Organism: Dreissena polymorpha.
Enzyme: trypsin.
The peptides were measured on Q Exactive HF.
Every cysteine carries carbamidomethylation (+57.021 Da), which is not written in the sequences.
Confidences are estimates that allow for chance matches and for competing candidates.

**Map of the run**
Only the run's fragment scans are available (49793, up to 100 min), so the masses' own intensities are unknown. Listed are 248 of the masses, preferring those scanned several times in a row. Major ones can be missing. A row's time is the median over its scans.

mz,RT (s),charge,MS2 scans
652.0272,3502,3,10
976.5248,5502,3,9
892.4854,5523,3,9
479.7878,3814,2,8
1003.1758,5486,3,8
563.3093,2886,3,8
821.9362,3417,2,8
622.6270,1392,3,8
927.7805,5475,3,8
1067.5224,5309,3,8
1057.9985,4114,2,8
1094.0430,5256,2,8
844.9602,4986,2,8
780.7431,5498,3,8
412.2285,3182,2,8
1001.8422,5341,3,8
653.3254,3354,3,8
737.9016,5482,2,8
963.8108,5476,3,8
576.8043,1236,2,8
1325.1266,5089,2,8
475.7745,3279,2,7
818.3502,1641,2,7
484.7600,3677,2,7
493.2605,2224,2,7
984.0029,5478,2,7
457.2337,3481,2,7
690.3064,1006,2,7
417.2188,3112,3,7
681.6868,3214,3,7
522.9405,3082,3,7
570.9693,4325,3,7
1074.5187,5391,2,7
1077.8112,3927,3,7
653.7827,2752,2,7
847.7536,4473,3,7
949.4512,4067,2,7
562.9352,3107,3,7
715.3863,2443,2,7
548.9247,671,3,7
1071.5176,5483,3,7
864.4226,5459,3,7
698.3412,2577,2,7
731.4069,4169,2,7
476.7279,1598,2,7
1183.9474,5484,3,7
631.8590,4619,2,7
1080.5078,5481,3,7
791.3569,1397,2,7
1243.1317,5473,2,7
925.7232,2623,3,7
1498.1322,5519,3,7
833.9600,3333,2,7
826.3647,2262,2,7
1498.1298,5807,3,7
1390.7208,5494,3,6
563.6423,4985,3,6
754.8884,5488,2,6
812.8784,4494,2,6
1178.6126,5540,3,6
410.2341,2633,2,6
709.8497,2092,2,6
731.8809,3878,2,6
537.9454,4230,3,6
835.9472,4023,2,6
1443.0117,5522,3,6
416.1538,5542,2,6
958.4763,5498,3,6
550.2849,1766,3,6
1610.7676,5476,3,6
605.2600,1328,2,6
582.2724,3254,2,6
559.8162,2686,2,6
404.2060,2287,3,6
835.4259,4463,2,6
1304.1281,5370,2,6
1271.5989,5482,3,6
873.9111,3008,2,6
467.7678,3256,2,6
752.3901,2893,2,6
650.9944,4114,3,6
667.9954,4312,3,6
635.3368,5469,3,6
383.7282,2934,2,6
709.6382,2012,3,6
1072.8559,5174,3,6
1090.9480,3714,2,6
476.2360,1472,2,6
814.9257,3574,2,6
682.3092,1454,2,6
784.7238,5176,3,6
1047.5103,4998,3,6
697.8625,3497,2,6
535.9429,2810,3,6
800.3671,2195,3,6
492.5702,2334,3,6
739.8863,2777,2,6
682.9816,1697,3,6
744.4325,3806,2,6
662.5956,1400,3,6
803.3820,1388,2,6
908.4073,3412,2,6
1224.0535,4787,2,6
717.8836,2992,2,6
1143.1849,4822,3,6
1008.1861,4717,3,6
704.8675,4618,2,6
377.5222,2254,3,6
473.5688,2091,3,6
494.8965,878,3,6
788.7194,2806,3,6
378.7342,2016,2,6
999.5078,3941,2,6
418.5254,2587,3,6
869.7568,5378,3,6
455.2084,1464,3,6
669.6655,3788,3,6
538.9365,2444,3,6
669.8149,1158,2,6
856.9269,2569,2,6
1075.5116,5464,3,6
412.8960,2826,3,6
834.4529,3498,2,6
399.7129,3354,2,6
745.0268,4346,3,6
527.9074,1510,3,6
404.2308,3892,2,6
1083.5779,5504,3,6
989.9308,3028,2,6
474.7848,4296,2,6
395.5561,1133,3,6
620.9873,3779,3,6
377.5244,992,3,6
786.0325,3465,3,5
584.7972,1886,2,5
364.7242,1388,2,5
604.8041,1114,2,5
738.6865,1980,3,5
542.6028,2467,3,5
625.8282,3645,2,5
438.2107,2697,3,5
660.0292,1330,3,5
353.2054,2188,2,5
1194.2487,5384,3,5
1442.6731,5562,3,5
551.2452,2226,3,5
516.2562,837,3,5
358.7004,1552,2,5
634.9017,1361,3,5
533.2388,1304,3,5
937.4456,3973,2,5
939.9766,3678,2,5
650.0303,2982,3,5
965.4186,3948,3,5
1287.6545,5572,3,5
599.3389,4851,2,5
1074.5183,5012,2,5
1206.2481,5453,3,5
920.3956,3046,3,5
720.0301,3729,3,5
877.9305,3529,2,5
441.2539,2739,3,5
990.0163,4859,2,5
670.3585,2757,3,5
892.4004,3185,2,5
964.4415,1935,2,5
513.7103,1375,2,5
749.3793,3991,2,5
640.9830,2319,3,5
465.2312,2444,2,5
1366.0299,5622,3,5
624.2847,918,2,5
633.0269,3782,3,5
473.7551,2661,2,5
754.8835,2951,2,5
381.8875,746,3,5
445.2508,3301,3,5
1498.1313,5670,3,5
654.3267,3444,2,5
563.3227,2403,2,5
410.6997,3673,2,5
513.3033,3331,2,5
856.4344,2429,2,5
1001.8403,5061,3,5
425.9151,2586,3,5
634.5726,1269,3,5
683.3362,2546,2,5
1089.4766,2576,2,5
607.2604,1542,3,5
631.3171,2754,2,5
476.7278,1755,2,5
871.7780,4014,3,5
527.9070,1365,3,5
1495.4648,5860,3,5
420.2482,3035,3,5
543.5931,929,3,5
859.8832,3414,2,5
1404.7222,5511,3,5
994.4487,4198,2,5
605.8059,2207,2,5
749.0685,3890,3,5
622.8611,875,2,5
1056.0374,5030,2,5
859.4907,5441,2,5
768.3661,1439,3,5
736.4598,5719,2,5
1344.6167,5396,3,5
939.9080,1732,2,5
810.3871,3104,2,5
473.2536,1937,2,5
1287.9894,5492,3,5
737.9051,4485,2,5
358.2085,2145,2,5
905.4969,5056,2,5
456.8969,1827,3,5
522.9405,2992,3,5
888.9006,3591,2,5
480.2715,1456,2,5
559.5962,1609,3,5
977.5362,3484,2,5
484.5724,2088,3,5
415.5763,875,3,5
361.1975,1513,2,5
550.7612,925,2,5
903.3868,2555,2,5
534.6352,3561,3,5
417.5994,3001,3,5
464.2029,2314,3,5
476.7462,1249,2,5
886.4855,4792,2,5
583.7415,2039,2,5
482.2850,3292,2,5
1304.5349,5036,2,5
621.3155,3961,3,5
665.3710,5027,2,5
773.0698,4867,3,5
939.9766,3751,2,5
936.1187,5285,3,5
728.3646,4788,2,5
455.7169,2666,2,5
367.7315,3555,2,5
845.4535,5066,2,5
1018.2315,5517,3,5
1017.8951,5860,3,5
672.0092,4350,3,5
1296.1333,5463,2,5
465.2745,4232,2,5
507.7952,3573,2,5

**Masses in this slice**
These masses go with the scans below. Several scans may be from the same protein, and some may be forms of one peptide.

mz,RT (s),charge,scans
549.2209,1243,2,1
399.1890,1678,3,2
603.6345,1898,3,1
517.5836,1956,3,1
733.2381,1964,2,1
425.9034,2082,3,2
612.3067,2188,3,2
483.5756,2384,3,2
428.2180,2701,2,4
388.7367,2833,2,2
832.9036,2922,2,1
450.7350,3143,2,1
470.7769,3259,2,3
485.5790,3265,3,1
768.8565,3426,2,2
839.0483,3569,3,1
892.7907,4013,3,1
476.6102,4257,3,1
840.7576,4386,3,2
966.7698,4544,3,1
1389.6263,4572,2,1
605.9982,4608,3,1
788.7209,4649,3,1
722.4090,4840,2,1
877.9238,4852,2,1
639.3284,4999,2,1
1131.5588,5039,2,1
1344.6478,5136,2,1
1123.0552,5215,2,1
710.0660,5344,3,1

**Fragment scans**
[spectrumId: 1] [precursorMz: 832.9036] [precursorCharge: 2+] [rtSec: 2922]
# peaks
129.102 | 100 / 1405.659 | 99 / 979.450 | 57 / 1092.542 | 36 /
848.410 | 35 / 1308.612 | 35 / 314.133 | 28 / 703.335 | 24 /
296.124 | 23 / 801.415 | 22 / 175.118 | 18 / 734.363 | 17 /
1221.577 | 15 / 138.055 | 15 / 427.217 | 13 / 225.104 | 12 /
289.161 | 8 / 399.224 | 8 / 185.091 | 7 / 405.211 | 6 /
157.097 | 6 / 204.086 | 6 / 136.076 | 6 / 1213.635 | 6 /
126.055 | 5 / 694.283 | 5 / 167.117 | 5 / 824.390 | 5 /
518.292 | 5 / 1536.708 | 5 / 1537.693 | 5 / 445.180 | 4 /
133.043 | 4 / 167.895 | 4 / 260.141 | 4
Leading candidate: KMPSEIMNSELTER (firm, 99%)
Source protein: Peroxidasin (DPMN_039541, A0A9D4CW58)
Assignments: y1+ = 175.12; y3+ = 405.21; y4+ = 518.29; y6+ = 734.36; y7+ = 848.41; y8+ = 979.45; y9+ = 1092.54; y10+ = 1221.58; y11+ = 1308.61; y12+ = 1405.66; y12++ = 703.34; y13+ = 1536.71; b2+ = 260.14; p-NH3++ = 824.39; int PS-CO = 157.10; int PS = 185.09; int PSE-H2O = 296.12; int PSE = 314.13; int PSEI = 427.22

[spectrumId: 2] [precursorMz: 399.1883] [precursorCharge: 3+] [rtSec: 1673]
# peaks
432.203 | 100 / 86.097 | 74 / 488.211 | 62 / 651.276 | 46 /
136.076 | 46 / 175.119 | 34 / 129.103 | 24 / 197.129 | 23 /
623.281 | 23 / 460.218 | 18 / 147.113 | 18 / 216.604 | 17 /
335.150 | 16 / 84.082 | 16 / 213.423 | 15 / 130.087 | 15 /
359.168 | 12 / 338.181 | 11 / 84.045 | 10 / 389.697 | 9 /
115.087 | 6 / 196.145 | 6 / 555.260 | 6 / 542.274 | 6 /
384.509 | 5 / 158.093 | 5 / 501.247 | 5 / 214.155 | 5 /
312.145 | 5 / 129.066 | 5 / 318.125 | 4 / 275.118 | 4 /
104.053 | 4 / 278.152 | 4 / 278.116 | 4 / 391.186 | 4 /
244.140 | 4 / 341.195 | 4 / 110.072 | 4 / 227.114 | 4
Leading candidate: SRDEYLPCR (firm, 99%)
Source protein: Peroxidasin (DPMN_039541, A0A9D4CW58)
Assignments: y1+ = 175.12; y2+ = 335.15; y3+ = 432.20; y3++ = 216.60; b2+ = 244.14; b3+ = 359.17; b4+ = 488.21; b5+ = 651.28; y1-NH3+ = 158.09; y2-NH3+ = 318.13; b2-NH3+ = 227.11; a4+ = 460.22; a5+ = 623.28; imm(E-H2O) = 84.05; imm(L/I) = 86.10; imm(Y) = 136.08

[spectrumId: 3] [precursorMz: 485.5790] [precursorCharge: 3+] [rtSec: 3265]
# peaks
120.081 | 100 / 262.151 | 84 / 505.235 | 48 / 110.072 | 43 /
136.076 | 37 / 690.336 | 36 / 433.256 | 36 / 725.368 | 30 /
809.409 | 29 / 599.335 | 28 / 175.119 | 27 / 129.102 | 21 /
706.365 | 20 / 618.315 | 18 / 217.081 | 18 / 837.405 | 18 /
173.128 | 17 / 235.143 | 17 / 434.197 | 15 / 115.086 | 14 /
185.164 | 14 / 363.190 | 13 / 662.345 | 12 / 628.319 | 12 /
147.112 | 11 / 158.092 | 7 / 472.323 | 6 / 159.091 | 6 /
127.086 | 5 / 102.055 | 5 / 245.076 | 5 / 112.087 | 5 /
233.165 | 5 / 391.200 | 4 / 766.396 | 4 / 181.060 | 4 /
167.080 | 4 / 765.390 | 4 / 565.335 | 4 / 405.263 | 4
Leading candidate: RYIPCFLAGDSR (firm, 99%)
Source protein: Peroxidasin (DPMN_039541, A0A9D4CW58)
Assignments: y1+ = 175.12; y2+ = 262.15; y4+ = 434.20; y5+ = 505.24; y6+ = 618.32; y7+ = 765.39; b3+ = 433.26; b5+ = 690.34; b6+ = 837.41; y1-NH3+ = 158.09; a3+ = 405.26; a5+ = 662.35; a6+ = 809.41; imm(R-NH3) = 112.09; imm(F) = 120.08; imm(Y) = 136.08

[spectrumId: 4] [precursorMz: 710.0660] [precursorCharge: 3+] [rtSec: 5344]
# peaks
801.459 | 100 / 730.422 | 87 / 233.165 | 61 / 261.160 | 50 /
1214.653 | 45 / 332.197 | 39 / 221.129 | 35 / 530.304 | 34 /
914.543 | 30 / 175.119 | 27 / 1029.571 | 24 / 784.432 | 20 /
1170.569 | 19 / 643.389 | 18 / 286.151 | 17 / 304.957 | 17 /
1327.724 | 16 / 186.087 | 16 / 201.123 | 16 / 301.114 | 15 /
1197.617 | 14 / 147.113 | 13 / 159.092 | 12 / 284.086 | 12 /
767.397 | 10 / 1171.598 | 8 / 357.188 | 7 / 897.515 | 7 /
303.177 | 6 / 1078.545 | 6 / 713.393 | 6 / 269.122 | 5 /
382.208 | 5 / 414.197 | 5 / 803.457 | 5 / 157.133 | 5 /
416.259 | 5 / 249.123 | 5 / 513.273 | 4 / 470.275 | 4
Leading candidate: LFALANK(+43.01)IGQDLASLNIQR (good, 90%)
Source protein: Peroxidasin (DPMN_039541, A0A9D4CW58)
Assignments: y1+ = 175.12; y2+ = 303.18; y3+ = 416.26; y4+ = 530.30; y5+ = 643.39; y6+ = 730.42; y9+ = 1029.57; b2+ = 261.16; b3+ = 332.20; b7+ = 801.46; b8+ = 914.54; b11+ = 1214.65; b12+ = 1327.72; y2-NH3+ = 286.15; y4-NH3+ = 513.27; y6-NH3+ = 713.39; b7-NH3+ = 784.43; b8-NH3+ = 897.52; b11-NH3+ = 1197.62; a2+ = 233.17; int AN = 186.09; int SL = 201.12; int GQD = 301.11; int ANK(+43.01) = 357.19; int IGQD = 414.20; int LANK(+43.01) = 470.28

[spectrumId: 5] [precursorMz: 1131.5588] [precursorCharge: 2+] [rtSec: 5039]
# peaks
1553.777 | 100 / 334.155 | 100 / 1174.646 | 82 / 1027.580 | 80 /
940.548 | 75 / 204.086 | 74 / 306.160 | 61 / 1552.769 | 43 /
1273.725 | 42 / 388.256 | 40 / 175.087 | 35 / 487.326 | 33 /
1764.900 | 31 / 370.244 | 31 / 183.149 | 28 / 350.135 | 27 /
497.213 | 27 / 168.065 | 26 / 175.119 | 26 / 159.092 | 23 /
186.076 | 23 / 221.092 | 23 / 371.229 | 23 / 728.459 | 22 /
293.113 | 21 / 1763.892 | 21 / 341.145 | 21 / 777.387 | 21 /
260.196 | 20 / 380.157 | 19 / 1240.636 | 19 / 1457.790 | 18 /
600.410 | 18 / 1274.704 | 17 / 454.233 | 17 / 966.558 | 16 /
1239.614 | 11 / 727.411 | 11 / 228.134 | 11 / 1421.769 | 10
Leading candidate: FWYENTM(+15.99)VFSPDQLVQLK with an M+1 precursor (firm, 99%)
Source protein: Peroxidasin (DPMN_039541, A0A9D4CW58)
Assignments: y2+ = 260.20; y3+ = 388.26; y4+ = 487.33; y5+ = 600.41; y6+ = 728.46; y8+ = 940.55; y9+ = 1027.58; y10+ = 1174.65; y11+ = 1273.73; y15+ = 1764.90; b2+ = 334.16; b3+ = 497.21; y3-H2O+ = 370.24; y3-NH3+ = 371.23; a2+ = 306.16; int VQ = 228.13; int YE = 293.11; int PDQ = 341.15; int PDQL = 454.23; imm(W) = 159.09

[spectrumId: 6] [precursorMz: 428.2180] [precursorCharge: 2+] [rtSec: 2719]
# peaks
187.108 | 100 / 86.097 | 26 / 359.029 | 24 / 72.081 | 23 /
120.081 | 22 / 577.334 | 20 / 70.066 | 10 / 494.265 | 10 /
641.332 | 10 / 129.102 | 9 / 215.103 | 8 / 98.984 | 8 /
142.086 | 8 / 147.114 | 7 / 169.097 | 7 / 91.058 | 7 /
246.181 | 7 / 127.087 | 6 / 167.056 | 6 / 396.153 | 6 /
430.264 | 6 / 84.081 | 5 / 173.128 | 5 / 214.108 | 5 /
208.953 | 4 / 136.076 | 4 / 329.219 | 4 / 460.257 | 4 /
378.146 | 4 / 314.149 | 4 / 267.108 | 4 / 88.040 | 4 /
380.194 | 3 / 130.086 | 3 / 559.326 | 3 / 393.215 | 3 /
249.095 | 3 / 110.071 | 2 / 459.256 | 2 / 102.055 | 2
Leading candidate: DVFTM(+15.99)VK (firm, 99%)
Source protein: Peroxidasin (DPMN_039541, A0A9D4CW58)
Assignments: y1+ = 147.11; y2+ = 246.18; y3+ = 393.22; y4+ = 494.27; y5+ = 641.33; b2+ = 215.10; y1-H2O+ = 129.10; y1-NH3+ = 130.09; y3-CH4SO+ = 329.22; y4-CH4SO+ = 430.26; y5-CH4SO+ = 577.33; a1+ = 88.04; a2+ = 187.11; imm(V) = 72.08; imm(K-NH3) = 84.08; imm(F) = 120.08

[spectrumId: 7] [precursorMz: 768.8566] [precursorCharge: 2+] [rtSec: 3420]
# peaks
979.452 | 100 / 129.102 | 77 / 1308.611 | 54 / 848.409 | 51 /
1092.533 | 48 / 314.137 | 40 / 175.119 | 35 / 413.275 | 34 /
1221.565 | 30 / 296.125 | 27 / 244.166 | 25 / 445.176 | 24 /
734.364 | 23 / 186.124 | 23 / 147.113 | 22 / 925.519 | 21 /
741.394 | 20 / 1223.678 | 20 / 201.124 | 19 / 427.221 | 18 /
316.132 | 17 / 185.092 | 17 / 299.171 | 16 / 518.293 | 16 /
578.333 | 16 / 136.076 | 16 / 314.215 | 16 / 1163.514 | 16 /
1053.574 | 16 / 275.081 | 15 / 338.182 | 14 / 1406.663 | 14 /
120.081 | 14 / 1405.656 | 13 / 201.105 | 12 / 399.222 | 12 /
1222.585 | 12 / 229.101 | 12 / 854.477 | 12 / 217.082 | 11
Against scan 1, the neutral mass is about 128.09 Da lighter. Shared peaks include that scan's y4+, y6+, y7+, y8+, y9+, y10+, y11+ and y12+.
Leading candidate: MPSEIMNSELTER (firm, 99%)
Source protein: Peroxidasin (DPMN_039541, A0A9D4CW58)
Assignments: y1+ = 175.12; y4+ = 518.29; y6+ = 734.36; y7+ = 848.41; y8+ = 979.45; y9+ = 1092.53; y10+ = 1221.57; y11+ = 1308.61; y12+ = 1405.66; b2+ = 229.10; b3+ = 316.13; b4+ = 445.18; a2+ = 201.11; int PS = 185.09; int SE = 217.08; int PSE-H2O = 296.13; int PSE = 314.14; int PSEI = 427.22; y12+ 13C = 1406.66

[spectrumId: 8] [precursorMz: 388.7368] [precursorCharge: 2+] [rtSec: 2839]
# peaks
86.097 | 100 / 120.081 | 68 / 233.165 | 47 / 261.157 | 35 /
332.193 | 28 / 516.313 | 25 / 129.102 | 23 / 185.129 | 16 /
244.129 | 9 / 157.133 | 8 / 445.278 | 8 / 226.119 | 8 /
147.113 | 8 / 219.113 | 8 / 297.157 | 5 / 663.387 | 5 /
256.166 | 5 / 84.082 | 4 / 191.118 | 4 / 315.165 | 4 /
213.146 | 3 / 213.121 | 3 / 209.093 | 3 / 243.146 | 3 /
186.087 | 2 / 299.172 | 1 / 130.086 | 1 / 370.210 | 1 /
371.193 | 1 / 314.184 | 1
Leading candidate: LFALANK (firm, 99%)
Source protein: Peroxidasin (DPMN_039541, A0A9D4CW58)
Assignments: y1+ = 147.11; y6+ = 663.39; b2+ = 261.16; b3+ = 332.19; b4+ = 445.28; b5+ = 516.31; y1-H2O+ = 129.10; y1-NH3+ = 130.09; y2-NH3+ = 244.13; y3-NH3+ = 315.17; b2-H2O+ = 243.15; b3-H2O+ = 314.18; a2+ = 233.17; int AL-CO = 157.13; int AL = 185.13; int AN = 186.09; int FA-CO = 191.12; int FA = 219.11; int ALA = 256.17; int LAN = 299.17; imm(K-NH3) = 84.08; imm(L/I) = 86.10; imm(F) = 120.08

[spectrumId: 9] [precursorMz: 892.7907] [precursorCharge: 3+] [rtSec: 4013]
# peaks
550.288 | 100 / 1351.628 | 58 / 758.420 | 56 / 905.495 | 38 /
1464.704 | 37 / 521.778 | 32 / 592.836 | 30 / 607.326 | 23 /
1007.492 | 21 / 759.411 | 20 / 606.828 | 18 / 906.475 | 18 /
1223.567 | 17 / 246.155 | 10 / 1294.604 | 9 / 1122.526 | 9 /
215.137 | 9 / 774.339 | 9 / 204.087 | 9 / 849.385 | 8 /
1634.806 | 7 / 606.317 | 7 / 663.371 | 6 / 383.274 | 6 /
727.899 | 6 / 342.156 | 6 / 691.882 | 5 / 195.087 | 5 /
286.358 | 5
Leading candidate: RLLPYDFHGILGATDCQIESSKR (firm, 99%)
Source protein: Peroxidasin (DPMN_039541, A0A9D4CW58)
Assignments: y5+ = 606.32; y8+ = 1007.49; y9+ = 1122.53; y10+ = 1223.57; y11+ = 1294.60; y12+ = 1351.63; y13+ = 1464.70; y15+ = 1634.81; b3+ = 383.27; b6+ = 758.42; b7+ = 905.50; b8++ = 521.78; b9++ = 550.29; b10++ = 606.83; b11++ = 663.37; b12++ = 691.88; int HG = 195.09; int FHG = 342.16; b10++ 13C = 607.33

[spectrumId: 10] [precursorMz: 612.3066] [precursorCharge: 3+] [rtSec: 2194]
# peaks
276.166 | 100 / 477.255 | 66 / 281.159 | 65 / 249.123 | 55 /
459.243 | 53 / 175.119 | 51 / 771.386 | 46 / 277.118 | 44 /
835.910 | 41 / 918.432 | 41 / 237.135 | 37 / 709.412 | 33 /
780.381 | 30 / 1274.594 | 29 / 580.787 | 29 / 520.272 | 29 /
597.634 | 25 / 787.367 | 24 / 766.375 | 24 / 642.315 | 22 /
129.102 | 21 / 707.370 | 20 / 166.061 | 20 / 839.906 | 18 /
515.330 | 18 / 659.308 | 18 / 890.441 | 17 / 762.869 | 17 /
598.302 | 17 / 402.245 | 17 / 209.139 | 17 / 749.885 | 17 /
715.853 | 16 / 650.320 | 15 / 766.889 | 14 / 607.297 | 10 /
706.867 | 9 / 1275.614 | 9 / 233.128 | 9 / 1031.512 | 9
Leading candidate: FEELRNEIQDRETR (firm, 99%)
Source protein: Peroxidasin (DPMN_039541, A0A9D4CW58)
Assignments: y1+ = 175.12; y2+ = 276.17; y4++ = 281.16; y7++ = 459.24; y9++ = 580.79; y11+++ = 477.26; y12+++ = 520.27; b2+ = 277.12; b7+ = 918.43; b8+ = 1031.51; b10+ = 1274.59; b11++ = 715.85; b12++ = 780.38; y5-NH3+ = 659.31; y6-NH3+ = 787.37; y10-NH3++ = 650.32; y11-NH3++ = 706.87; y13-NH3++ = 835.91; a2+ = 249.12; a7+ = 890.44

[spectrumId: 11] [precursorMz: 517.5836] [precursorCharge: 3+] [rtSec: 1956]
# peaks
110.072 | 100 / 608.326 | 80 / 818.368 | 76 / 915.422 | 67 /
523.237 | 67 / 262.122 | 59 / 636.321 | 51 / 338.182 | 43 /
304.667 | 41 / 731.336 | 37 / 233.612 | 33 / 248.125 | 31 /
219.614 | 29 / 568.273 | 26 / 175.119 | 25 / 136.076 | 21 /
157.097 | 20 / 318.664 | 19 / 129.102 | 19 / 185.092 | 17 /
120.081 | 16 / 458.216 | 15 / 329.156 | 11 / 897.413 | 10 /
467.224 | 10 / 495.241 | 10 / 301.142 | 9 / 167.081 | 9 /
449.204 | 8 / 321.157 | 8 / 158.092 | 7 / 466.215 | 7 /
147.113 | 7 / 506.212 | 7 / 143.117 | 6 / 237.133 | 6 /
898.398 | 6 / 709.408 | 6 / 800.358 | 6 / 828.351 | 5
Leading candidate: GRDHGLPSYTEYR (firm, 99%)
Source protein: Peroxidasin (DPMN_039541, A0A9D4CW58)
Assignments: y1+ = 175.12; y2+ = 338.18; y3+ = 467.22; y4+ = 568.27; y5+ = 731.34; y6+ = 818.37; y7+ = 915.42; y7++ = 458.22; b3+ = 329.16; b4+ = 466.22; b4++ = 233.61; b5+ = 523.24; b5++ = 262.12; b6+ = 636.32; b6++ = 318.66; y1-NH3+ = 158.09; y2-NH3+ = 321.16; y6-H2O+ = 800.36; y7-H2O+ = 897.41; y7-NH3+ = 898.40; y7-H2O++ = 449.20; b5-NH3+ = 506.21; a5+ = 495.24; a6+ = 608.33; int PS-CO = 157.10; int PS-H2O = 167.08; int PS = 185.09; imm(H) = 110.07; imm(Y) = 136.08

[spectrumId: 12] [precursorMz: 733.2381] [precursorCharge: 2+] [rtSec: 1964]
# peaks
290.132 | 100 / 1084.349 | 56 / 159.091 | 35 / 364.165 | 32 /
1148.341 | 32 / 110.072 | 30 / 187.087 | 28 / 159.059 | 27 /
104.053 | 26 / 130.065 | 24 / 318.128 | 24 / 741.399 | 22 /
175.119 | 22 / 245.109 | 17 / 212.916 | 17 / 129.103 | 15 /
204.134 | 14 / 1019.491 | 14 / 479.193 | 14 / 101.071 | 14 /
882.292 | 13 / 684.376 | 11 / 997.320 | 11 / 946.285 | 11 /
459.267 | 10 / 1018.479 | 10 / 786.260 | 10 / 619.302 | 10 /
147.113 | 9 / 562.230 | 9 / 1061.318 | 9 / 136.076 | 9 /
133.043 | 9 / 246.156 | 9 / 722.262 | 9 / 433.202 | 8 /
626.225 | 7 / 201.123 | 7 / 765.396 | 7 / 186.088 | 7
Leading candidate: MWSDCCM(+15.99)DCGK (firm, 99%)
Source protein: Peroxidasin (DPMN_039541, A0A9D4CW58)
Assignments: y1+ = 147.11; y2+ = 204.13; y3+ = 364.17; y4+ = 479.19; y5+ = 626.23; y6+ = 786.26; y7+ = 946.29; y8+ = 1061.32; y9+ = 1148.34; b2+ = 318.13; y1-H2O+ = 129.10; y5-CH4SO+ = 562.23; y6-CH4SO+ = 722.26; y7-CH4SO+ = 882.29; y8-CH4SO+ = 997.32; y9-CH4SO+ = 1084.35; a2+ = 290.13; imm(M) = 104.05; imm(C(cam)) = 133.04; imm(W) = 159.09

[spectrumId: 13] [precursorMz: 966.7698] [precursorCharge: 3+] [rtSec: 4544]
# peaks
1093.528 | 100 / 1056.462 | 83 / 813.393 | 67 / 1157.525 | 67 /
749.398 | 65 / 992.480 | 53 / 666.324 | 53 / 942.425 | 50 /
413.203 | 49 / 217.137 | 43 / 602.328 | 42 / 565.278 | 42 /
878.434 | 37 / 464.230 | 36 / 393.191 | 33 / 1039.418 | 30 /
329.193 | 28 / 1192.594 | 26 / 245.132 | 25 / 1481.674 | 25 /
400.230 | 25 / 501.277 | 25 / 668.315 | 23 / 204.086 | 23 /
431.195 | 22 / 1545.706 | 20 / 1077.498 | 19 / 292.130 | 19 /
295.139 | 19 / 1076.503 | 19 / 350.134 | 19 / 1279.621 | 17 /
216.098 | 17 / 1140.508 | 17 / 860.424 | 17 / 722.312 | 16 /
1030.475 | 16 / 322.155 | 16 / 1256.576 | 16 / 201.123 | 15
Leading candidate: MLGEYQGYNPTVDSSVTNEFTTAAM(+15.99)R (firm, 99%)
Source protein: Peroxidasin (DPMN_039541, A0A9D4CW58)
Assignments: y2+ = 322.16; y3+ = 393.19; y4+ = 464.23; y5+ = 565.28; y6+ = 666.32; y7+ = 813.39; y8+ = 942.43; y10+ = 1157.53; y11+ = 1256.58; y14+ = 1545.71; b2+ = 245.13; b4+ = 431.20; b6+ = 722.31; b9+ = 1056.46; y3-CH4SO+ = 329.19; y4-CH4SO+ = 400.23; y5-CH4SO+ = 501.28; y6-CH4SO+ = 602.33; y7-CH4SO+ = 749.40; y8-CH4SO+ = 878.43; y9-CH4SO+ = 992.48; y10-CH4SO+ = 1093.53; y10-NH3+ = 1140.51; y11-CH4SO+ = 1192.59; y12-CH4SO+ = 1279.62; b9-NH3+ = 1039.42; a2+ = 217.14; int TV = 201.12; int TN = 216.10; int YQ = 292.13; int GEY = 350.13; int PTVD = 413.20

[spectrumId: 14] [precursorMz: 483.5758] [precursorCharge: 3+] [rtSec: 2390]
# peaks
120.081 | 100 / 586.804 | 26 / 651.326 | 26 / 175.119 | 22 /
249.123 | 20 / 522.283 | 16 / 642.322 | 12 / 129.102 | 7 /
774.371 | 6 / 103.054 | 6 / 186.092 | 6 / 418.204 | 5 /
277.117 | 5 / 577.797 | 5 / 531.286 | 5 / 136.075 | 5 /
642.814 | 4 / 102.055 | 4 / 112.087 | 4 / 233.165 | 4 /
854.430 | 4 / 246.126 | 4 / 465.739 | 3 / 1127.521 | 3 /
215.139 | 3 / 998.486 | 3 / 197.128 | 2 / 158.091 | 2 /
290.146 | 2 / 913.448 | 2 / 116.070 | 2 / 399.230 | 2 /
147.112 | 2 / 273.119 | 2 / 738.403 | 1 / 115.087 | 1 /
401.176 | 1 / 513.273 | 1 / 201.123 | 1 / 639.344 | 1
Leading candidate: FEELRNEIQDR (firm, 99%)
Source protein: Peroxidasin (DPMN_039541, A0A9D4CW58)
Assignments: y1+ = 175.12; y2+ = 290.15; y3+ = 418.20; y4+ = 531.29; y6+ = 774.37; y7++ = 465.74; y8++ = 522.28; y9++ = 586.80; y10++ = 651.33; b2+ = 277.12; y1-NH3+ = 158.09; y2-NH3+ = 273.12; y3-NH3+ = 401.18; y4-H2O+ = 513.27; y5-H2O+ = 642.32; y7-NH3+ = 913.45; y9-H2O++ = 577.80; y10-NH3++ = 642.81; a2+ = 249.12; imm(E) = 102.06; imm(R-NH3) = 112.09; imm(F) = 120.08

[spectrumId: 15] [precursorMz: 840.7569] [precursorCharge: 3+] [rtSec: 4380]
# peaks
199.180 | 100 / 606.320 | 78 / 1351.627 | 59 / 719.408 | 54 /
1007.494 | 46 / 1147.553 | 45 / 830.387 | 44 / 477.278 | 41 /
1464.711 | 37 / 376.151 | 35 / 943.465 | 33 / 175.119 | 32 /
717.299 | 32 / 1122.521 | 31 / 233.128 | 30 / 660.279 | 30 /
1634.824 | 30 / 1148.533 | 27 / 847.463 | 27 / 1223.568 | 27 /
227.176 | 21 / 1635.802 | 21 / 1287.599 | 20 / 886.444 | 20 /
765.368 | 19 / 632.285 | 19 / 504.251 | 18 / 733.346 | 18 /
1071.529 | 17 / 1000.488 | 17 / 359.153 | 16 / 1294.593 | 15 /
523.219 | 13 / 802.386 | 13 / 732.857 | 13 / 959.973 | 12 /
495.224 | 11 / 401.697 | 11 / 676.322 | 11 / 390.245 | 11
Compared with scan 9, this peptide measures about 156.10 Da lighter. Recurring here: that scan's y5+, y8+, y9+, y10+, y12+, y13+ and y15+. Moved by the same mass: that scan's b3+ to 227.18 (b2+ here).
Leading candidate: LLPYDFHGILGATDCQIESSKR (firm, 99%)
Source protein: Peroxidasin (DPMN_039541, A0A9D4CW58)
Assignments: y1+ = 175.12; y3+ = 390.25; y4+ = 477.28; y5+ = 606.32; y6+ = 719.41; y7+ = 847.46; y8+ = 1007.49; y8++ = 504.25; y9+ = 1122.52; y10+ = 1223.57; y12+ = 1351.63; y12++ = 676.32; y13+ = 1464.71; y13++ = 732.86; y15+ = 1634.82; y17++ = 959.97; y20++ = 1147.55; y20+++ = 765.37; b2+ = 227.18; b7+ = 886.44; b8+ = 943.47; a2+ = 199.18; int PYD = 376.15; int PYDF = 523.22; int PYDFH = 660.28; int PYDFHG = 717.30

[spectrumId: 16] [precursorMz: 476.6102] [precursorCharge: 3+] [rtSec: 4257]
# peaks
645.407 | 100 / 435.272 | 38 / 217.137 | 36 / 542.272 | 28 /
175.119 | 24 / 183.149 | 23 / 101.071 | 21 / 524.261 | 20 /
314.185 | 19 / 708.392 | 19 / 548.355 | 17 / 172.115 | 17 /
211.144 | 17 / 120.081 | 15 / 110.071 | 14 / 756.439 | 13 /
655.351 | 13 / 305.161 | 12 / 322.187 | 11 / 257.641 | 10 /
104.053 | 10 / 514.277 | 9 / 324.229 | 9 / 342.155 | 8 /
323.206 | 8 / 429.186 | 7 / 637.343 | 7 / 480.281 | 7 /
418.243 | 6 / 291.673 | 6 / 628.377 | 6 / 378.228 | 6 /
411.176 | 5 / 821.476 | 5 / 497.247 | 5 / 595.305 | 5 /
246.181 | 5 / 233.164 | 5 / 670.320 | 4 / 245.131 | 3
Leading candidate: FGHSLIQPILFR (firm, 99%)
Source protein: Peroxidasin (DPMN_039541, A0A9D4CW58)
Assignments: y1+ = 175.12; y2+ = 322.19; y3+ = 435.27; y4+ = 548.36; y5+ = 645.41; y5++ = 323.21; b3+ = 342.16; b4+ = 429.19; b5+ = 542.27; b6+ = 655.35; y2-NH3+ = 305.16; y3-NH3+ = 418.24; y5-NH3+ = 628.38; y6-NH3+ = 756.44; b4-H2O+ = 411.18; b5-H2O+ = 524.26; b6-H2O+ = 637.34; a5+ = 514.28; int PI-CO = 183.15; int PI = 211.14; int PIL = 324.23; imm(Q) = 101.07; imm(H) = 110.07; imm(F) = 120.08
Another precursor seems to contribute: MILDSFVK (2+, m/z 476.76): b2+ = 245.13; y2+ = 246.18; y4+ = 480.28; y5+ = 595.31; y6+ = 708.39; y7+ = 821.48

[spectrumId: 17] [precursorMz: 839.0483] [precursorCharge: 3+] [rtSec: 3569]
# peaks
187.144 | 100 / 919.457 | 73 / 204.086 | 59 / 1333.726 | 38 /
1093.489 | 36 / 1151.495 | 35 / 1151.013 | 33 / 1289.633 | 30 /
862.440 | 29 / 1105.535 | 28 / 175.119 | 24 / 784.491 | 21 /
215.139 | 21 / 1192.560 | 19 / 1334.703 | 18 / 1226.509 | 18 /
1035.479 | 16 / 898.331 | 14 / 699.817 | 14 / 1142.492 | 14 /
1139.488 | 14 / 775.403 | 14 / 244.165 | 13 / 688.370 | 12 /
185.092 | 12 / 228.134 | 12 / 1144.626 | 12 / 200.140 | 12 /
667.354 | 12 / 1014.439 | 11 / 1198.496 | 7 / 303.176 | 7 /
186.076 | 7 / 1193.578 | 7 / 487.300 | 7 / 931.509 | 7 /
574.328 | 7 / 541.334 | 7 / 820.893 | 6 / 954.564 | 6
Leading candidate: unassigned

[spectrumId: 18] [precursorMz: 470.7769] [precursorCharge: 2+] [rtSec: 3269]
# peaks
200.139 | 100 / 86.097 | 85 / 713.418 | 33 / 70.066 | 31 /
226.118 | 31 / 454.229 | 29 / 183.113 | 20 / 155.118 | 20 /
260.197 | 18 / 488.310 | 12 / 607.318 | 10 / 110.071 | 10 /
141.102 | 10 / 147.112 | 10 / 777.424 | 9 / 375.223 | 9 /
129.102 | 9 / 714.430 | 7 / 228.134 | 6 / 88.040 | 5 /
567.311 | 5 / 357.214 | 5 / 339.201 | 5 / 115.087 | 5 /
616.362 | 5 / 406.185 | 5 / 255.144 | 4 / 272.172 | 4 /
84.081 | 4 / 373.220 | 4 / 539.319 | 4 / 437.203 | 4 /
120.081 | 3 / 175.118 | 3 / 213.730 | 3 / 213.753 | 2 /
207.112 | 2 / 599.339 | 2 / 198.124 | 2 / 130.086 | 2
Leading candidate: NIPQIDLK (firm, 99%)
Source protein: Peroxidasin (DPMN_039541, A0A9D4CW58)
Assignments: y1+ = 147.11; y2+ = 260.20; y3+ = 375.22; y4+ = 488.31; y5+ = 616.36; y6+ = 713.42; y6++ = 357.21; b2+ = 228.13; y1-H2O+ = 129.10; y1-NH3+ = 130.09; y5-NH3+ = 599.34; a2+ = 200.14; int PQ-CO = 198.12; int PQ = 226.12; int IPQ = 339.20; int PQID = 454.23; int PQIDL = 567.31; imm(P) = 70.07; imm(K-NH3) = 84.08; imm(L/I) = 86.10; imm(D) = 88.04

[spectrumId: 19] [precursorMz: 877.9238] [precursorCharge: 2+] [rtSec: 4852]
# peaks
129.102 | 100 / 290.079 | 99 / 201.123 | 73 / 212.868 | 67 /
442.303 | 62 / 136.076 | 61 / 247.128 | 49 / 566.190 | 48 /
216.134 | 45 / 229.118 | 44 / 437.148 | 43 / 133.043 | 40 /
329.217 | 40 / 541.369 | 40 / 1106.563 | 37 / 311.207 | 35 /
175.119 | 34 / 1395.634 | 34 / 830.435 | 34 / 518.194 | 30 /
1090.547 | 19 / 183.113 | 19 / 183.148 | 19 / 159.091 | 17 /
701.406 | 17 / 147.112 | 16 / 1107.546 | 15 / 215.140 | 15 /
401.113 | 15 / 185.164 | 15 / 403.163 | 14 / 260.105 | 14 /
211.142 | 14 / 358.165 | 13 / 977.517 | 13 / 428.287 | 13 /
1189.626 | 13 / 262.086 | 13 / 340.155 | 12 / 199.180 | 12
Leading candidate: SKIIVCEFECELDI (firm, 99%)
Source protein: C-type lectin domain-containing protein (DPMN_100949, A0A9D4LK64)
Assignments: y2+ = 247.13; b2+ = 216.13; b3+ = 329.22; b4+ = 442.30; b5+ = 541.37; b6+ = 701.41; b7+ = 830.44; b8+ = 977.52; b9+ = 1106.56; b11+ = 1395.63; y2-H2O+ = 229.12; b3-H2O+ = 311.21; int CEL = 403.16; int CEF = 437.15; int CELD = 518.19; int CEFE = 566.19; imm(C(cam)) = 133.04

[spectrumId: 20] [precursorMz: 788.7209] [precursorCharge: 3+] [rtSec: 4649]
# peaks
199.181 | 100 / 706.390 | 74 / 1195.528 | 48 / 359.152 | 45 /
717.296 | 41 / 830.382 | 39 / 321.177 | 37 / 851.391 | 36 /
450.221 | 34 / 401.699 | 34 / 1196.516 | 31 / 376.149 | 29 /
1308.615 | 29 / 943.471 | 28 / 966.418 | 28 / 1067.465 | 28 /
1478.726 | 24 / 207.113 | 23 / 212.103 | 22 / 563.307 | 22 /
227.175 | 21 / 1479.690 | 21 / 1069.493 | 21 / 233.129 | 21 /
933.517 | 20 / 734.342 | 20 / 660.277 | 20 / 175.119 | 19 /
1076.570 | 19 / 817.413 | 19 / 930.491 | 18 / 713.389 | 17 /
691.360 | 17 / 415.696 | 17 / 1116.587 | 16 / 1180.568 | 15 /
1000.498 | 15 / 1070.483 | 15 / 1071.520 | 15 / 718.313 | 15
Compared with scan 15, this peptide measures about 156.11 Da lighter. Recurring here: that scan's b2+ and b8+. Moved by the same mass: scan 15's y4+ to 321.18 (y3+ here), y5+ to 450.22 (y4+ here), y6+ to 563.31 (y5+ here), y7+ to 691.36 (y6+ here), y8+ to 851.39 (y7+ here).
Leading candidate: LLPYDFHGILGATDCQIESSK (firm, 99%)
Source protein: Peroxidasin (DPMN_039541, A0A9D4CW58)
Assignments: y3+ = 321.18; y4+ = 450.22; y5+ = 563.31; y6+ = 691.36; y7+ = 851.39; y8+ = 966.42; y9+ = 1067.47; y11+ = 1195.53; y12+ = 1308.62; y14+ = 1478.73; y19++ = 1069.49; b2+ = 227.18; b8+ = 943.47; a2+ = 199.18; int PYD = 376.15; int PYDFH = 660.28; int PYDFHG = 717.30

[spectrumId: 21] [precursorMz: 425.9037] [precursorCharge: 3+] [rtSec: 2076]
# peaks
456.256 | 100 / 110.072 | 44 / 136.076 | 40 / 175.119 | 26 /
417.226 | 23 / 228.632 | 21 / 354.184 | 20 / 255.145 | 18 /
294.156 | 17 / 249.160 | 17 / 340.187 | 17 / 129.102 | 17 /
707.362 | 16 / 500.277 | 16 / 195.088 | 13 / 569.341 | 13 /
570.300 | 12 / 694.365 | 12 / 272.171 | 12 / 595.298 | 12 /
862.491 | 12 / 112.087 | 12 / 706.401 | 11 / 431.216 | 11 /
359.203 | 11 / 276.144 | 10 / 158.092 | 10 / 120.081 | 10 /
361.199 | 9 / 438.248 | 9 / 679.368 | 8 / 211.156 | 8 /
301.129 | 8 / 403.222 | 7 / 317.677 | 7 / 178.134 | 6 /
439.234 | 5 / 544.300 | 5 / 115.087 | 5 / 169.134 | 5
Leading candidate: LYHGVHLPSPR (firm, 99%)
Source protein: Peroxidasin (DPMN_039541, A0A9D4CW58)
Assignments: y1+ = 175.12; y2+ = 272.17; y3+ = 359.20; y4+ = 456.26; y4++ = 228.63; y5+ = 569.34; y6+ = 706.40; y8+ = 862.49; y9++ = 500.28; b5+ = 570.30; b6+ = 707.36; b6++ = 354.18; y1-NH3+ = 158.09; y2-NH3+ = 255.15; y4-H2O+ = 438.25; y4-NH3+ = 439.23; a2+ = 249.16; a6+ = 679.37; int HG = 195.09; int HGV = 294.16; int YH = 301.13; int HGVH = 431.22; imm(H) = 110.07; imm(R-NH3) = 112.09; imm(Y) = 136.08

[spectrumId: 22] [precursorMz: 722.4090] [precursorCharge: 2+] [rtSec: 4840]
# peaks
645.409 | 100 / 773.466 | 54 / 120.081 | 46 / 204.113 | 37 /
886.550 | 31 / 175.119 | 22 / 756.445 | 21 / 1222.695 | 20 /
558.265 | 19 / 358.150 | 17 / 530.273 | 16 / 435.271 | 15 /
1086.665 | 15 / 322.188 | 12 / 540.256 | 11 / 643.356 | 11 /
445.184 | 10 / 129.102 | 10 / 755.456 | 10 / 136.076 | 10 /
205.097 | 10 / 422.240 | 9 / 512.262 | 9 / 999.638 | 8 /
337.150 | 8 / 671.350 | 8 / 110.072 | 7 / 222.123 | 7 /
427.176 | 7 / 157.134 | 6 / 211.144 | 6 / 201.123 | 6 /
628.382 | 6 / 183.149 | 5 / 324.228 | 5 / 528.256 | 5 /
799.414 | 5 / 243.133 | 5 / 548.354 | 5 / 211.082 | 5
Against scan 16, the neutral mass is about 15.99 Da heavier. Shared peaks include that scan's y1+, y2+, y3+, y4+ and y5+. Shifted by that mass: that scan's b3+ to 358.15, b4+ to 445.18, b5+ to 558.27, b6+ to 671.35.
Leading candidate: FGH(+15.99)SLIQPILFR (good, 90%)
Source protein: Peroxidasin (DPMN_039541, A0A9D4CW58)
Assignments: y1+ = 175.12; y2+ = 322.19; y3+ = 435.27; y4+ = 548.35; y5+ = 645.41; y6+ = 773.47; y7+ = 886.55; y8+ = 999.64; y9+ = 1086.67; b2+ = 205.10; b3+ = 358.15; b4+ = 445.18; b5+ = 558.27; b6+ = 671.35; b7+ = 799.41; y5-NH3+ = 628.38; y6-NH3+ = 756.45; y10-NH3+ = 1222.70; b4-H2O+ = 427.18; b5-H2O+ = 540.26; a5+ = 530.27; a6+ = 643.36; int PI-CO = 183.15; int SL = 201.12; int GH(+15.99) = 211.08; int PI = 211.14; int PIL = 324.23; imm(H) = 110.07; imm(F) = 120.08

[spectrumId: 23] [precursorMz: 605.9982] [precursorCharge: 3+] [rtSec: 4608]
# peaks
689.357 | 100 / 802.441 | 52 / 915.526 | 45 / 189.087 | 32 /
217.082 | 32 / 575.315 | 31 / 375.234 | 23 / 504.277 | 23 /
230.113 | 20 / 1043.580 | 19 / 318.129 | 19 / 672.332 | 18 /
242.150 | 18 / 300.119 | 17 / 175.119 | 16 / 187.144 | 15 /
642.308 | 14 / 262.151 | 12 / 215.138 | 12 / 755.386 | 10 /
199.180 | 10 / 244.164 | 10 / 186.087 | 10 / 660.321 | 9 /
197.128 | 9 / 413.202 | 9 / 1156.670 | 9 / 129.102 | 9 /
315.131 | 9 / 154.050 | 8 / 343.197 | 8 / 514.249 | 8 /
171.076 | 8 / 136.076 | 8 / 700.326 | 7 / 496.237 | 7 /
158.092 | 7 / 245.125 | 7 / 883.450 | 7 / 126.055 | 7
Leading candidate: SETLTQLQLINAEIN(+0.98)K (good, 85%)
Source protein: C-type lectin domain-containing protein (DPMN_100949, A0A9D4LK64)
Assignments: y3+ = 375.23; y4+ = 504.28; y5+ = 575.32; y6+ = 689.36; y7+ = 802.44; y8+ = 915.53; y9+ = 1043.58; y10+ = 1156.67; b2+ = 217.08; b3+ = 318.13; b6+ = 660.32; y1-H2O+ = 129.10; y6-NH3+ = 672.33; b3-H2O+ = 300.12; b4-H2O+ = 413.20; b5-H2O+ = 514.25; b6-H2O+ = 642.31; b7-H2O+ = 755.39; b8-H2O+ = 883.45; a2+ = 189.09; int NA-CO = 158.09; int NA = 186.09; int TQ = 230.11; int QL = 242.15; int NAE = 315.13

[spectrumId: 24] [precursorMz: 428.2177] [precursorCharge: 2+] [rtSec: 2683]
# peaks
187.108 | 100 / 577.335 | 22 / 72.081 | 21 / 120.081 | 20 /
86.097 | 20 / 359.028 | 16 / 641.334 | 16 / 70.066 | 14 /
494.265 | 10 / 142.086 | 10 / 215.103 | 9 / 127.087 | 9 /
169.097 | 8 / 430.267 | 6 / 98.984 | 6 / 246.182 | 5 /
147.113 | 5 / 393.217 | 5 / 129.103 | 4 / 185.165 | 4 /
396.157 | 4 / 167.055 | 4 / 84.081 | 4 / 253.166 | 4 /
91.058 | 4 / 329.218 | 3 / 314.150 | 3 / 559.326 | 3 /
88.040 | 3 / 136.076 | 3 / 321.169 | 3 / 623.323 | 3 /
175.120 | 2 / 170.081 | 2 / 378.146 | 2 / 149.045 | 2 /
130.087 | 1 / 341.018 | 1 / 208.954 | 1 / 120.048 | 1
Same precursor as scan 6. The peaks in common include scan 6's b2+, y1+, y2+, y3+, y4+ and y5+.
Leading candidate: DVFTM(+15.99)VK (firm, 99%)
Source protein: Peroxidasin (DPMN_039541, A0A9D4CW58)
Assignments: y1+ = 147.11; y2+ = 246.18; y3+ = 393.22; y4+ = 494.27; y5+ = 641.33; y5++ = 321.17; b2+ = 215.10; y1-H2O+ = 129.10; y1-NH3+ = 130.09; y3-CH4SO+ = 329.22; y4-CH4SO+ = 430.27; y5-CH4SO+ = 577.34; y5-H2O+ = 623.32; a1+ = 88.04; a2+ = 187.11; int FTM(+15.99)-H2O = 378.15; int FTM(+15.99) = 396.16; imm(V) = 72.08; imm(K-NH3) = 84.08; imm(F) = 120.08

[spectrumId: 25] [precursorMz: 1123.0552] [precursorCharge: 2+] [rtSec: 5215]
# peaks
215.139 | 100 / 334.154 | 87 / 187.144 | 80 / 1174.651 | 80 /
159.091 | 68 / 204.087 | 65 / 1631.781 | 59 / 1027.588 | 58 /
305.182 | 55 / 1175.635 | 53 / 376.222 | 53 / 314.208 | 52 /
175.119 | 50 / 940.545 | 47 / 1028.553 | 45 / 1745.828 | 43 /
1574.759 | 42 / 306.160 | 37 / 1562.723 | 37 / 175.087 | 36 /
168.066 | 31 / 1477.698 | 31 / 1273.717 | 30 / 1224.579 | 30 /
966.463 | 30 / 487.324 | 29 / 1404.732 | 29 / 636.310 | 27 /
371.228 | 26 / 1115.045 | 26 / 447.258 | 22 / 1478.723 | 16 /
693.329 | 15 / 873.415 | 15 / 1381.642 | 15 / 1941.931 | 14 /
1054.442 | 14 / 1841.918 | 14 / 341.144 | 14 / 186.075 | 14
Leading candidate: FWYENTMVFSPDQLVQLK (good, 90%)
Source protein: Peroxidasin (DPMN_039541, A0A9D4CW58)
Assignments: y4+ = 487.32; y8+ = 940.55; y9+ = 1027.59; y10+ = 1174.65; y11+ = 1273.72; b2+ = 334.15; y3-NH3+ = 371.23; b8-NH3+ = 1054.44; a2+ = 306.16; int PDQ = 341.14; imm(W) = 159.09

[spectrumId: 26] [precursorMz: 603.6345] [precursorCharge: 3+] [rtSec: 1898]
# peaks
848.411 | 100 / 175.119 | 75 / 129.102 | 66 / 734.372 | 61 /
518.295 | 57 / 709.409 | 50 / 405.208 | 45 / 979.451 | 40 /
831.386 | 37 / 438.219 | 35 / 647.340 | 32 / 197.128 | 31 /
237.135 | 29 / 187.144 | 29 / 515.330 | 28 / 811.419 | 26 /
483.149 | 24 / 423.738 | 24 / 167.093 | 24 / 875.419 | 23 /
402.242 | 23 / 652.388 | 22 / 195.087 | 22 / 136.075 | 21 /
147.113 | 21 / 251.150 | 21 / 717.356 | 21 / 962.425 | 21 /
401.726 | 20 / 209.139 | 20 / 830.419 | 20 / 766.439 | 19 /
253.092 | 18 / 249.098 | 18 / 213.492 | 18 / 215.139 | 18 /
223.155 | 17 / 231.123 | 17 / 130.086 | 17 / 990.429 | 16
Relative to scan 1, this peptide measures about 144.09 Da heavier. Recurring here: that scan's y1+, y3+, y4+, y6+, y7+ and y8+.
Leading candidate: KKM(+15.99)PSEIMNSELTER (firm, 99%)
Source protein: Peroxidasin (DPMN_039541, A0A9D4CW58)
Assignments: y1+ = 175.12; y3+ = 405.21; y4+ = 518.30; y5+ = 647.34; y6+ = 734.37; y7+ = 848.41; y8+ = 979.45; b2++ = 129.10; b4++ = 251.15; b6+ = 717.36; y7-NH3+ = 831.39; y8-NH3+ = 962.43; int LT-CO = 187.14; int LT-H2O = 197.13; int LT = 215.14

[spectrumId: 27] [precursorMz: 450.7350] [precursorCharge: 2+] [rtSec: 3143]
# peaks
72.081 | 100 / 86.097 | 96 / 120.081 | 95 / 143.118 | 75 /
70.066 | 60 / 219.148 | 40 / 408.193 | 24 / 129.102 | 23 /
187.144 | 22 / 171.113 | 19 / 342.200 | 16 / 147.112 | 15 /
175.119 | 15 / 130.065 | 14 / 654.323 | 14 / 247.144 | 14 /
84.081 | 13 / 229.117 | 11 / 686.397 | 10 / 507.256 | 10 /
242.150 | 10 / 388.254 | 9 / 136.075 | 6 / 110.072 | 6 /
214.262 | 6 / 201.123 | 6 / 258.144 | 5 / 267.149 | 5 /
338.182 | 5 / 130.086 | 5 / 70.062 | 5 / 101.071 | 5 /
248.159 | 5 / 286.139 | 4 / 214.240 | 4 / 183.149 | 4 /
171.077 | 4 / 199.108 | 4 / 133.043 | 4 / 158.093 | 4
Leading candidate: VFFVCTK (firm, 99%)
Source protein: Methyltransferase domain-containing protein (DPMN_110620, A0A9D4QN96)
Assignments: y1+ = 147.11; y2+ = 248.16; y3+ = 408.19; y4+ = 507.26; y5+ = 654.32; b2+ = 247.14; y1-H2O+ = 129.10; y1-NH3+ = 130.09; a2+ = 219.15; imm(V) = 72.08; imm(K-NH3) = 84.08; imm(F) = 120.08; imm(C(cam)) = 133.04

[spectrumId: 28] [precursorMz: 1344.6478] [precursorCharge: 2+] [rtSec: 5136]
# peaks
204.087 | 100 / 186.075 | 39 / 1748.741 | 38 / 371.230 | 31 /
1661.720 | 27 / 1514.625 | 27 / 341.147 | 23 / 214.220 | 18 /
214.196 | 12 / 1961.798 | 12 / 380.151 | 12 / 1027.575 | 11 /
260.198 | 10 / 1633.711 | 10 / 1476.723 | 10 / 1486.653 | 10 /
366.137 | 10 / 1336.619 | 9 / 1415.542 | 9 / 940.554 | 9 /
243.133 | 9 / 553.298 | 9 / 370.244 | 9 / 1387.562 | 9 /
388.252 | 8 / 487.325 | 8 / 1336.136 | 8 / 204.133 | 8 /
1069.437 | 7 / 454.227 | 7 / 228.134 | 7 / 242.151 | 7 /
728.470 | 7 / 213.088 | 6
Relative to scan 25, the neutral mass is about 443.19 Da heavier. Shared peaks include that scan's y4+, y8+ and y9+.
Leading candidate: DGDRFWYENTMVFSPDQLVQLK (good, 90%)
Source protein: Peroxidasin (DPMN_039541, A0A9D4CW58)
Assignments: y2+ = 260.20; y3+ = 388.25; y4+ = 487.33; y6+ = 728.47; y8+ = 940.55; y9+ = 1027.58; b8+ = 1069.44; b11+ = 1415.54; b12+ = 1514.63; b13+ = 1661.72; b14+ = 1748.74; y3-H2O+ = 370.24; y3-NH3+ = 371.23; a12+ = 1486.65; a13+ = 1633.71; p-NH3++ = 1336.14; int PDQ = 341.15; int PDQL = 454.23; int PDQLV = 553.30

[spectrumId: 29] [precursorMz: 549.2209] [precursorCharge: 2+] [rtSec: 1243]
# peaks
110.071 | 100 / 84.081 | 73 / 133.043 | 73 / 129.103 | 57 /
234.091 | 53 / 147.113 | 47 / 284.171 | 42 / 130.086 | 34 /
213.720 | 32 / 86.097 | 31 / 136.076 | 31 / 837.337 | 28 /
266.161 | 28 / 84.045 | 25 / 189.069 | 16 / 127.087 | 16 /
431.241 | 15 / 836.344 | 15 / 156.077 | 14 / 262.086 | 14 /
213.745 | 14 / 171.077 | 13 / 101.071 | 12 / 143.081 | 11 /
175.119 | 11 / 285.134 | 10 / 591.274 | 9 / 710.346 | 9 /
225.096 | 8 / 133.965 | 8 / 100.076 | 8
Leading candidate: CTNMCFHK (firm, 99%)
Source protein: Peroxidasin (DPMN_039541, A0A9D4CW58)
Assignments: y1+ = 147.11; y2+ = 284.17; y3+ = 431.24; y4+ = 591.27; y6+ = 836.34; b2+ = 262.09; y1-H2O+ = 129.10; y1-NH3+ = 130.09; y2-H2O+ = 266.16; a1+ = 133.04; a2+ = 234.09; int FH = 285.13; imm(K-NH3) = 84.08; imm(H) = 110.07

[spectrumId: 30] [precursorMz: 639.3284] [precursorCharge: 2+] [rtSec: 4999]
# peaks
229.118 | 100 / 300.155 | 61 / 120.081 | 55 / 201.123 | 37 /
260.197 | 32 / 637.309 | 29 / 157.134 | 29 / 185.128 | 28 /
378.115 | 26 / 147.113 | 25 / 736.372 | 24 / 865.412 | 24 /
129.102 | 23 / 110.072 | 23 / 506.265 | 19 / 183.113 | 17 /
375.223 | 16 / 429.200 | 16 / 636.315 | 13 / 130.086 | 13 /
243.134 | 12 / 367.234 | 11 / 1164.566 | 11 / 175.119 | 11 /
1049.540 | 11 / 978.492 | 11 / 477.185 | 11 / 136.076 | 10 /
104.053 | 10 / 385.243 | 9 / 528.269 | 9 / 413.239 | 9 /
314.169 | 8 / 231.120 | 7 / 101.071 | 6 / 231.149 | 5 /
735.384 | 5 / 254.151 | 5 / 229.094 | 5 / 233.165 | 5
Leading candidate: IDALEVMMDIK (firm, 99%)
Source protein: C-type lectin domain-containing protein (DPMN_100949, A0A9D4LK64)
Assignments: y1+ = 147.11; y2+ = 260.20; y3+ = 375.22; y4+ = 506.27; y5+ = 637.31; y6+ = 736.37; y7+ = 865.41; y8+ = 978.49; y9+ = 1049.54; y10+ = 1164.57; b2+ = 229.12; b3+ = 300.16; b4+ = 413.24; y1-H2O+ = 129.10; y1-NH3+ = 130.09; a2+ = 201.12; a4+ = 385.24; int AL-CO = 157.13; int AL = 185.13; int LE = 243.13; int ALE = 314.17; int MMD = 378.12; int DALE = 429.20; int VMMD = 477.19; imm(M) = 104.05

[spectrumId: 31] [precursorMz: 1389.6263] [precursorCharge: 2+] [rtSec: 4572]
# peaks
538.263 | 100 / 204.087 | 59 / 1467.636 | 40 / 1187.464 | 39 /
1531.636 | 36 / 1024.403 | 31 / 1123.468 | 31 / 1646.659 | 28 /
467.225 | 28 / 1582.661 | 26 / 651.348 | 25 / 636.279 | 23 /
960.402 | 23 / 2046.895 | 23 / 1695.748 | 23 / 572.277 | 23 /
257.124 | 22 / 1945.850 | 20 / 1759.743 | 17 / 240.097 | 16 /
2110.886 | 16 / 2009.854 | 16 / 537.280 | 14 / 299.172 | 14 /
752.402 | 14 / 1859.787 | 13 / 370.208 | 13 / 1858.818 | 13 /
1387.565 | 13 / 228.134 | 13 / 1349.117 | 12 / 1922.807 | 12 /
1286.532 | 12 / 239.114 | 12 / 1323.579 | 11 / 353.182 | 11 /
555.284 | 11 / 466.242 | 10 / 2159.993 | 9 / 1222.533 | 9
Leading candidate: unassigned

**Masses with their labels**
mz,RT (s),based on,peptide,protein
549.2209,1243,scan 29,CTNMCFHK,Peroxidasin (A0A9D4CW58)
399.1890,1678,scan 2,SRDEYLPCR,Peroxidasin (A0A9D4CW58)
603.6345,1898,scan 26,KKM(+15.99)PSEIMNSELTER,Peroxidasin (A0A9D4CW58)
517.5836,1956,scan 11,GRDHGLPSYTEYR,Peroxidasin (A0A9D4CW58)
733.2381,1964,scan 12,MWSDCCM(+15.99)DCGK,Peroxidasin (A0A9D4CW58)
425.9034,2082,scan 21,LYHGVHLPSPR,Peroxidasin (A0A9D4CW58)
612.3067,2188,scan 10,FEELRNEIQDRETR,Peroxidasin (A0A9D4CW58)
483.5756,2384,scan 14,FEELRNEIQDR,Peroxidasin (A0A9D4CW58)
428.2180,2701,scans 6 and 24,DVFTM(+15.99)VK,Peroxidasin (A0A9D4CW58)
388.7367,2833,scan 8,LFALANK,Peroxidasin (A0A9D4CW58)
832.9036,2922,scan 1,KMPSEIMNSELTER,Peroxidasin (A0A9D4CW58)
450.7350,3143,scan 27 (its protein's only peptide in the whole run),VFFVCTK,Methyltransferase domain-containing protein (A0A9D4QN96) (rests on one peptide)
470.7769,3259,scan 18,NIPQIDLK,Peroxidasin (A0A9D4CW58)
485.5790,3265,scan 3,RYIPCFLAGDSR,Peroxidasin (A0A9D4CW58)
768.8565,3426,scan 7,MPSEIMNSELTER,Peroxidasin (A0A9D4CW58)
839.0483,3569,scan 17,no label,-
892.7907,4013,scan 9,RLLPYDFHGILGATDCQIESSKR,Peroxidasin (A0A9D4CW58)
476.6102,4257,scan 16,FGHSLIQPILFR,Peroxidasin (A0A9D4CW58)
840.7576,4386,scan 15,LLPYDFHGILGATDCQIESSKR,Peroxidasin (A0A9D4CW58)
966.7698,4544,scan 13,MLGEYQGYNPTVDSSVTNEFTTAAM(+15.99)R,Peroxidasin (A0A9D4CW58)
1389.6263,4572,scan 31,no label,-
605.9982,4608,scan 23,SETLTQLQLINAEIN(+0.98)K,C-type lectin domain-containing protein (A0A9D4LK64)
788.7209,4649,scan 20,LLPYDFHGILGATDCQIESSK,Peroxidasin (A0A9D4CW58)
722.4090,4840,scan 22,FGH(+15.99)SLIQPILFR,Peroxidasin (A0A9D4CW58)
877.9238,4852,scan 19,SKIIVCEFECELDI,C-type lectin domain-containing protein (A0A9D4LK64)
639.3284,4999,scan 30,IDALEVMMDIK,C-type lectin domain-containing protein (A0A9D4LK64)
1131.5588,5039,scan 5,FWYENTM(+15.99)VFSPDQLVQLK with an M+1 precursor,Peroxidasin (A0A9D4CW58)
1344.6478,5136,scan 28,DGDRFWYENTMVFSPDQLVQLK,Peroxidasin (A0A9D4CW58)
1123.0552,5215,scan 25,FWYENTMVFSPDQLVQLK,Peroxidasin (A0A9D4CW58)
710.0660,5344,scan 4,LFALANK(+43.01)IGQDLASLNIQR,Peroxidasin (A0A9D4CW58)

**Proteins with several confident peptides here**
- Scans 1, 2, 3, 4, 5, 6, 7, 8, 9, 10, 11, 12, 13, 14, 15, 16, 18, 20, 21, 22, 24, 25, 26, 28 and 29: 22 peptides of Peroxidasin (DPMN_039541, A0A9D4CW58). These scans cover residues 276-283, 330-340, 490-523, 592-629, 674-720, 731-744, 791-812 and 833-867 of its 1017 residues.
- Scans 19, 23 and 30: 3 peptides of C-type lectin domain-containing protein (DPMN_100949, A0A9D4LK64). These scans cover residues 21-31, 135-150 and 354-367 of its 367 residues.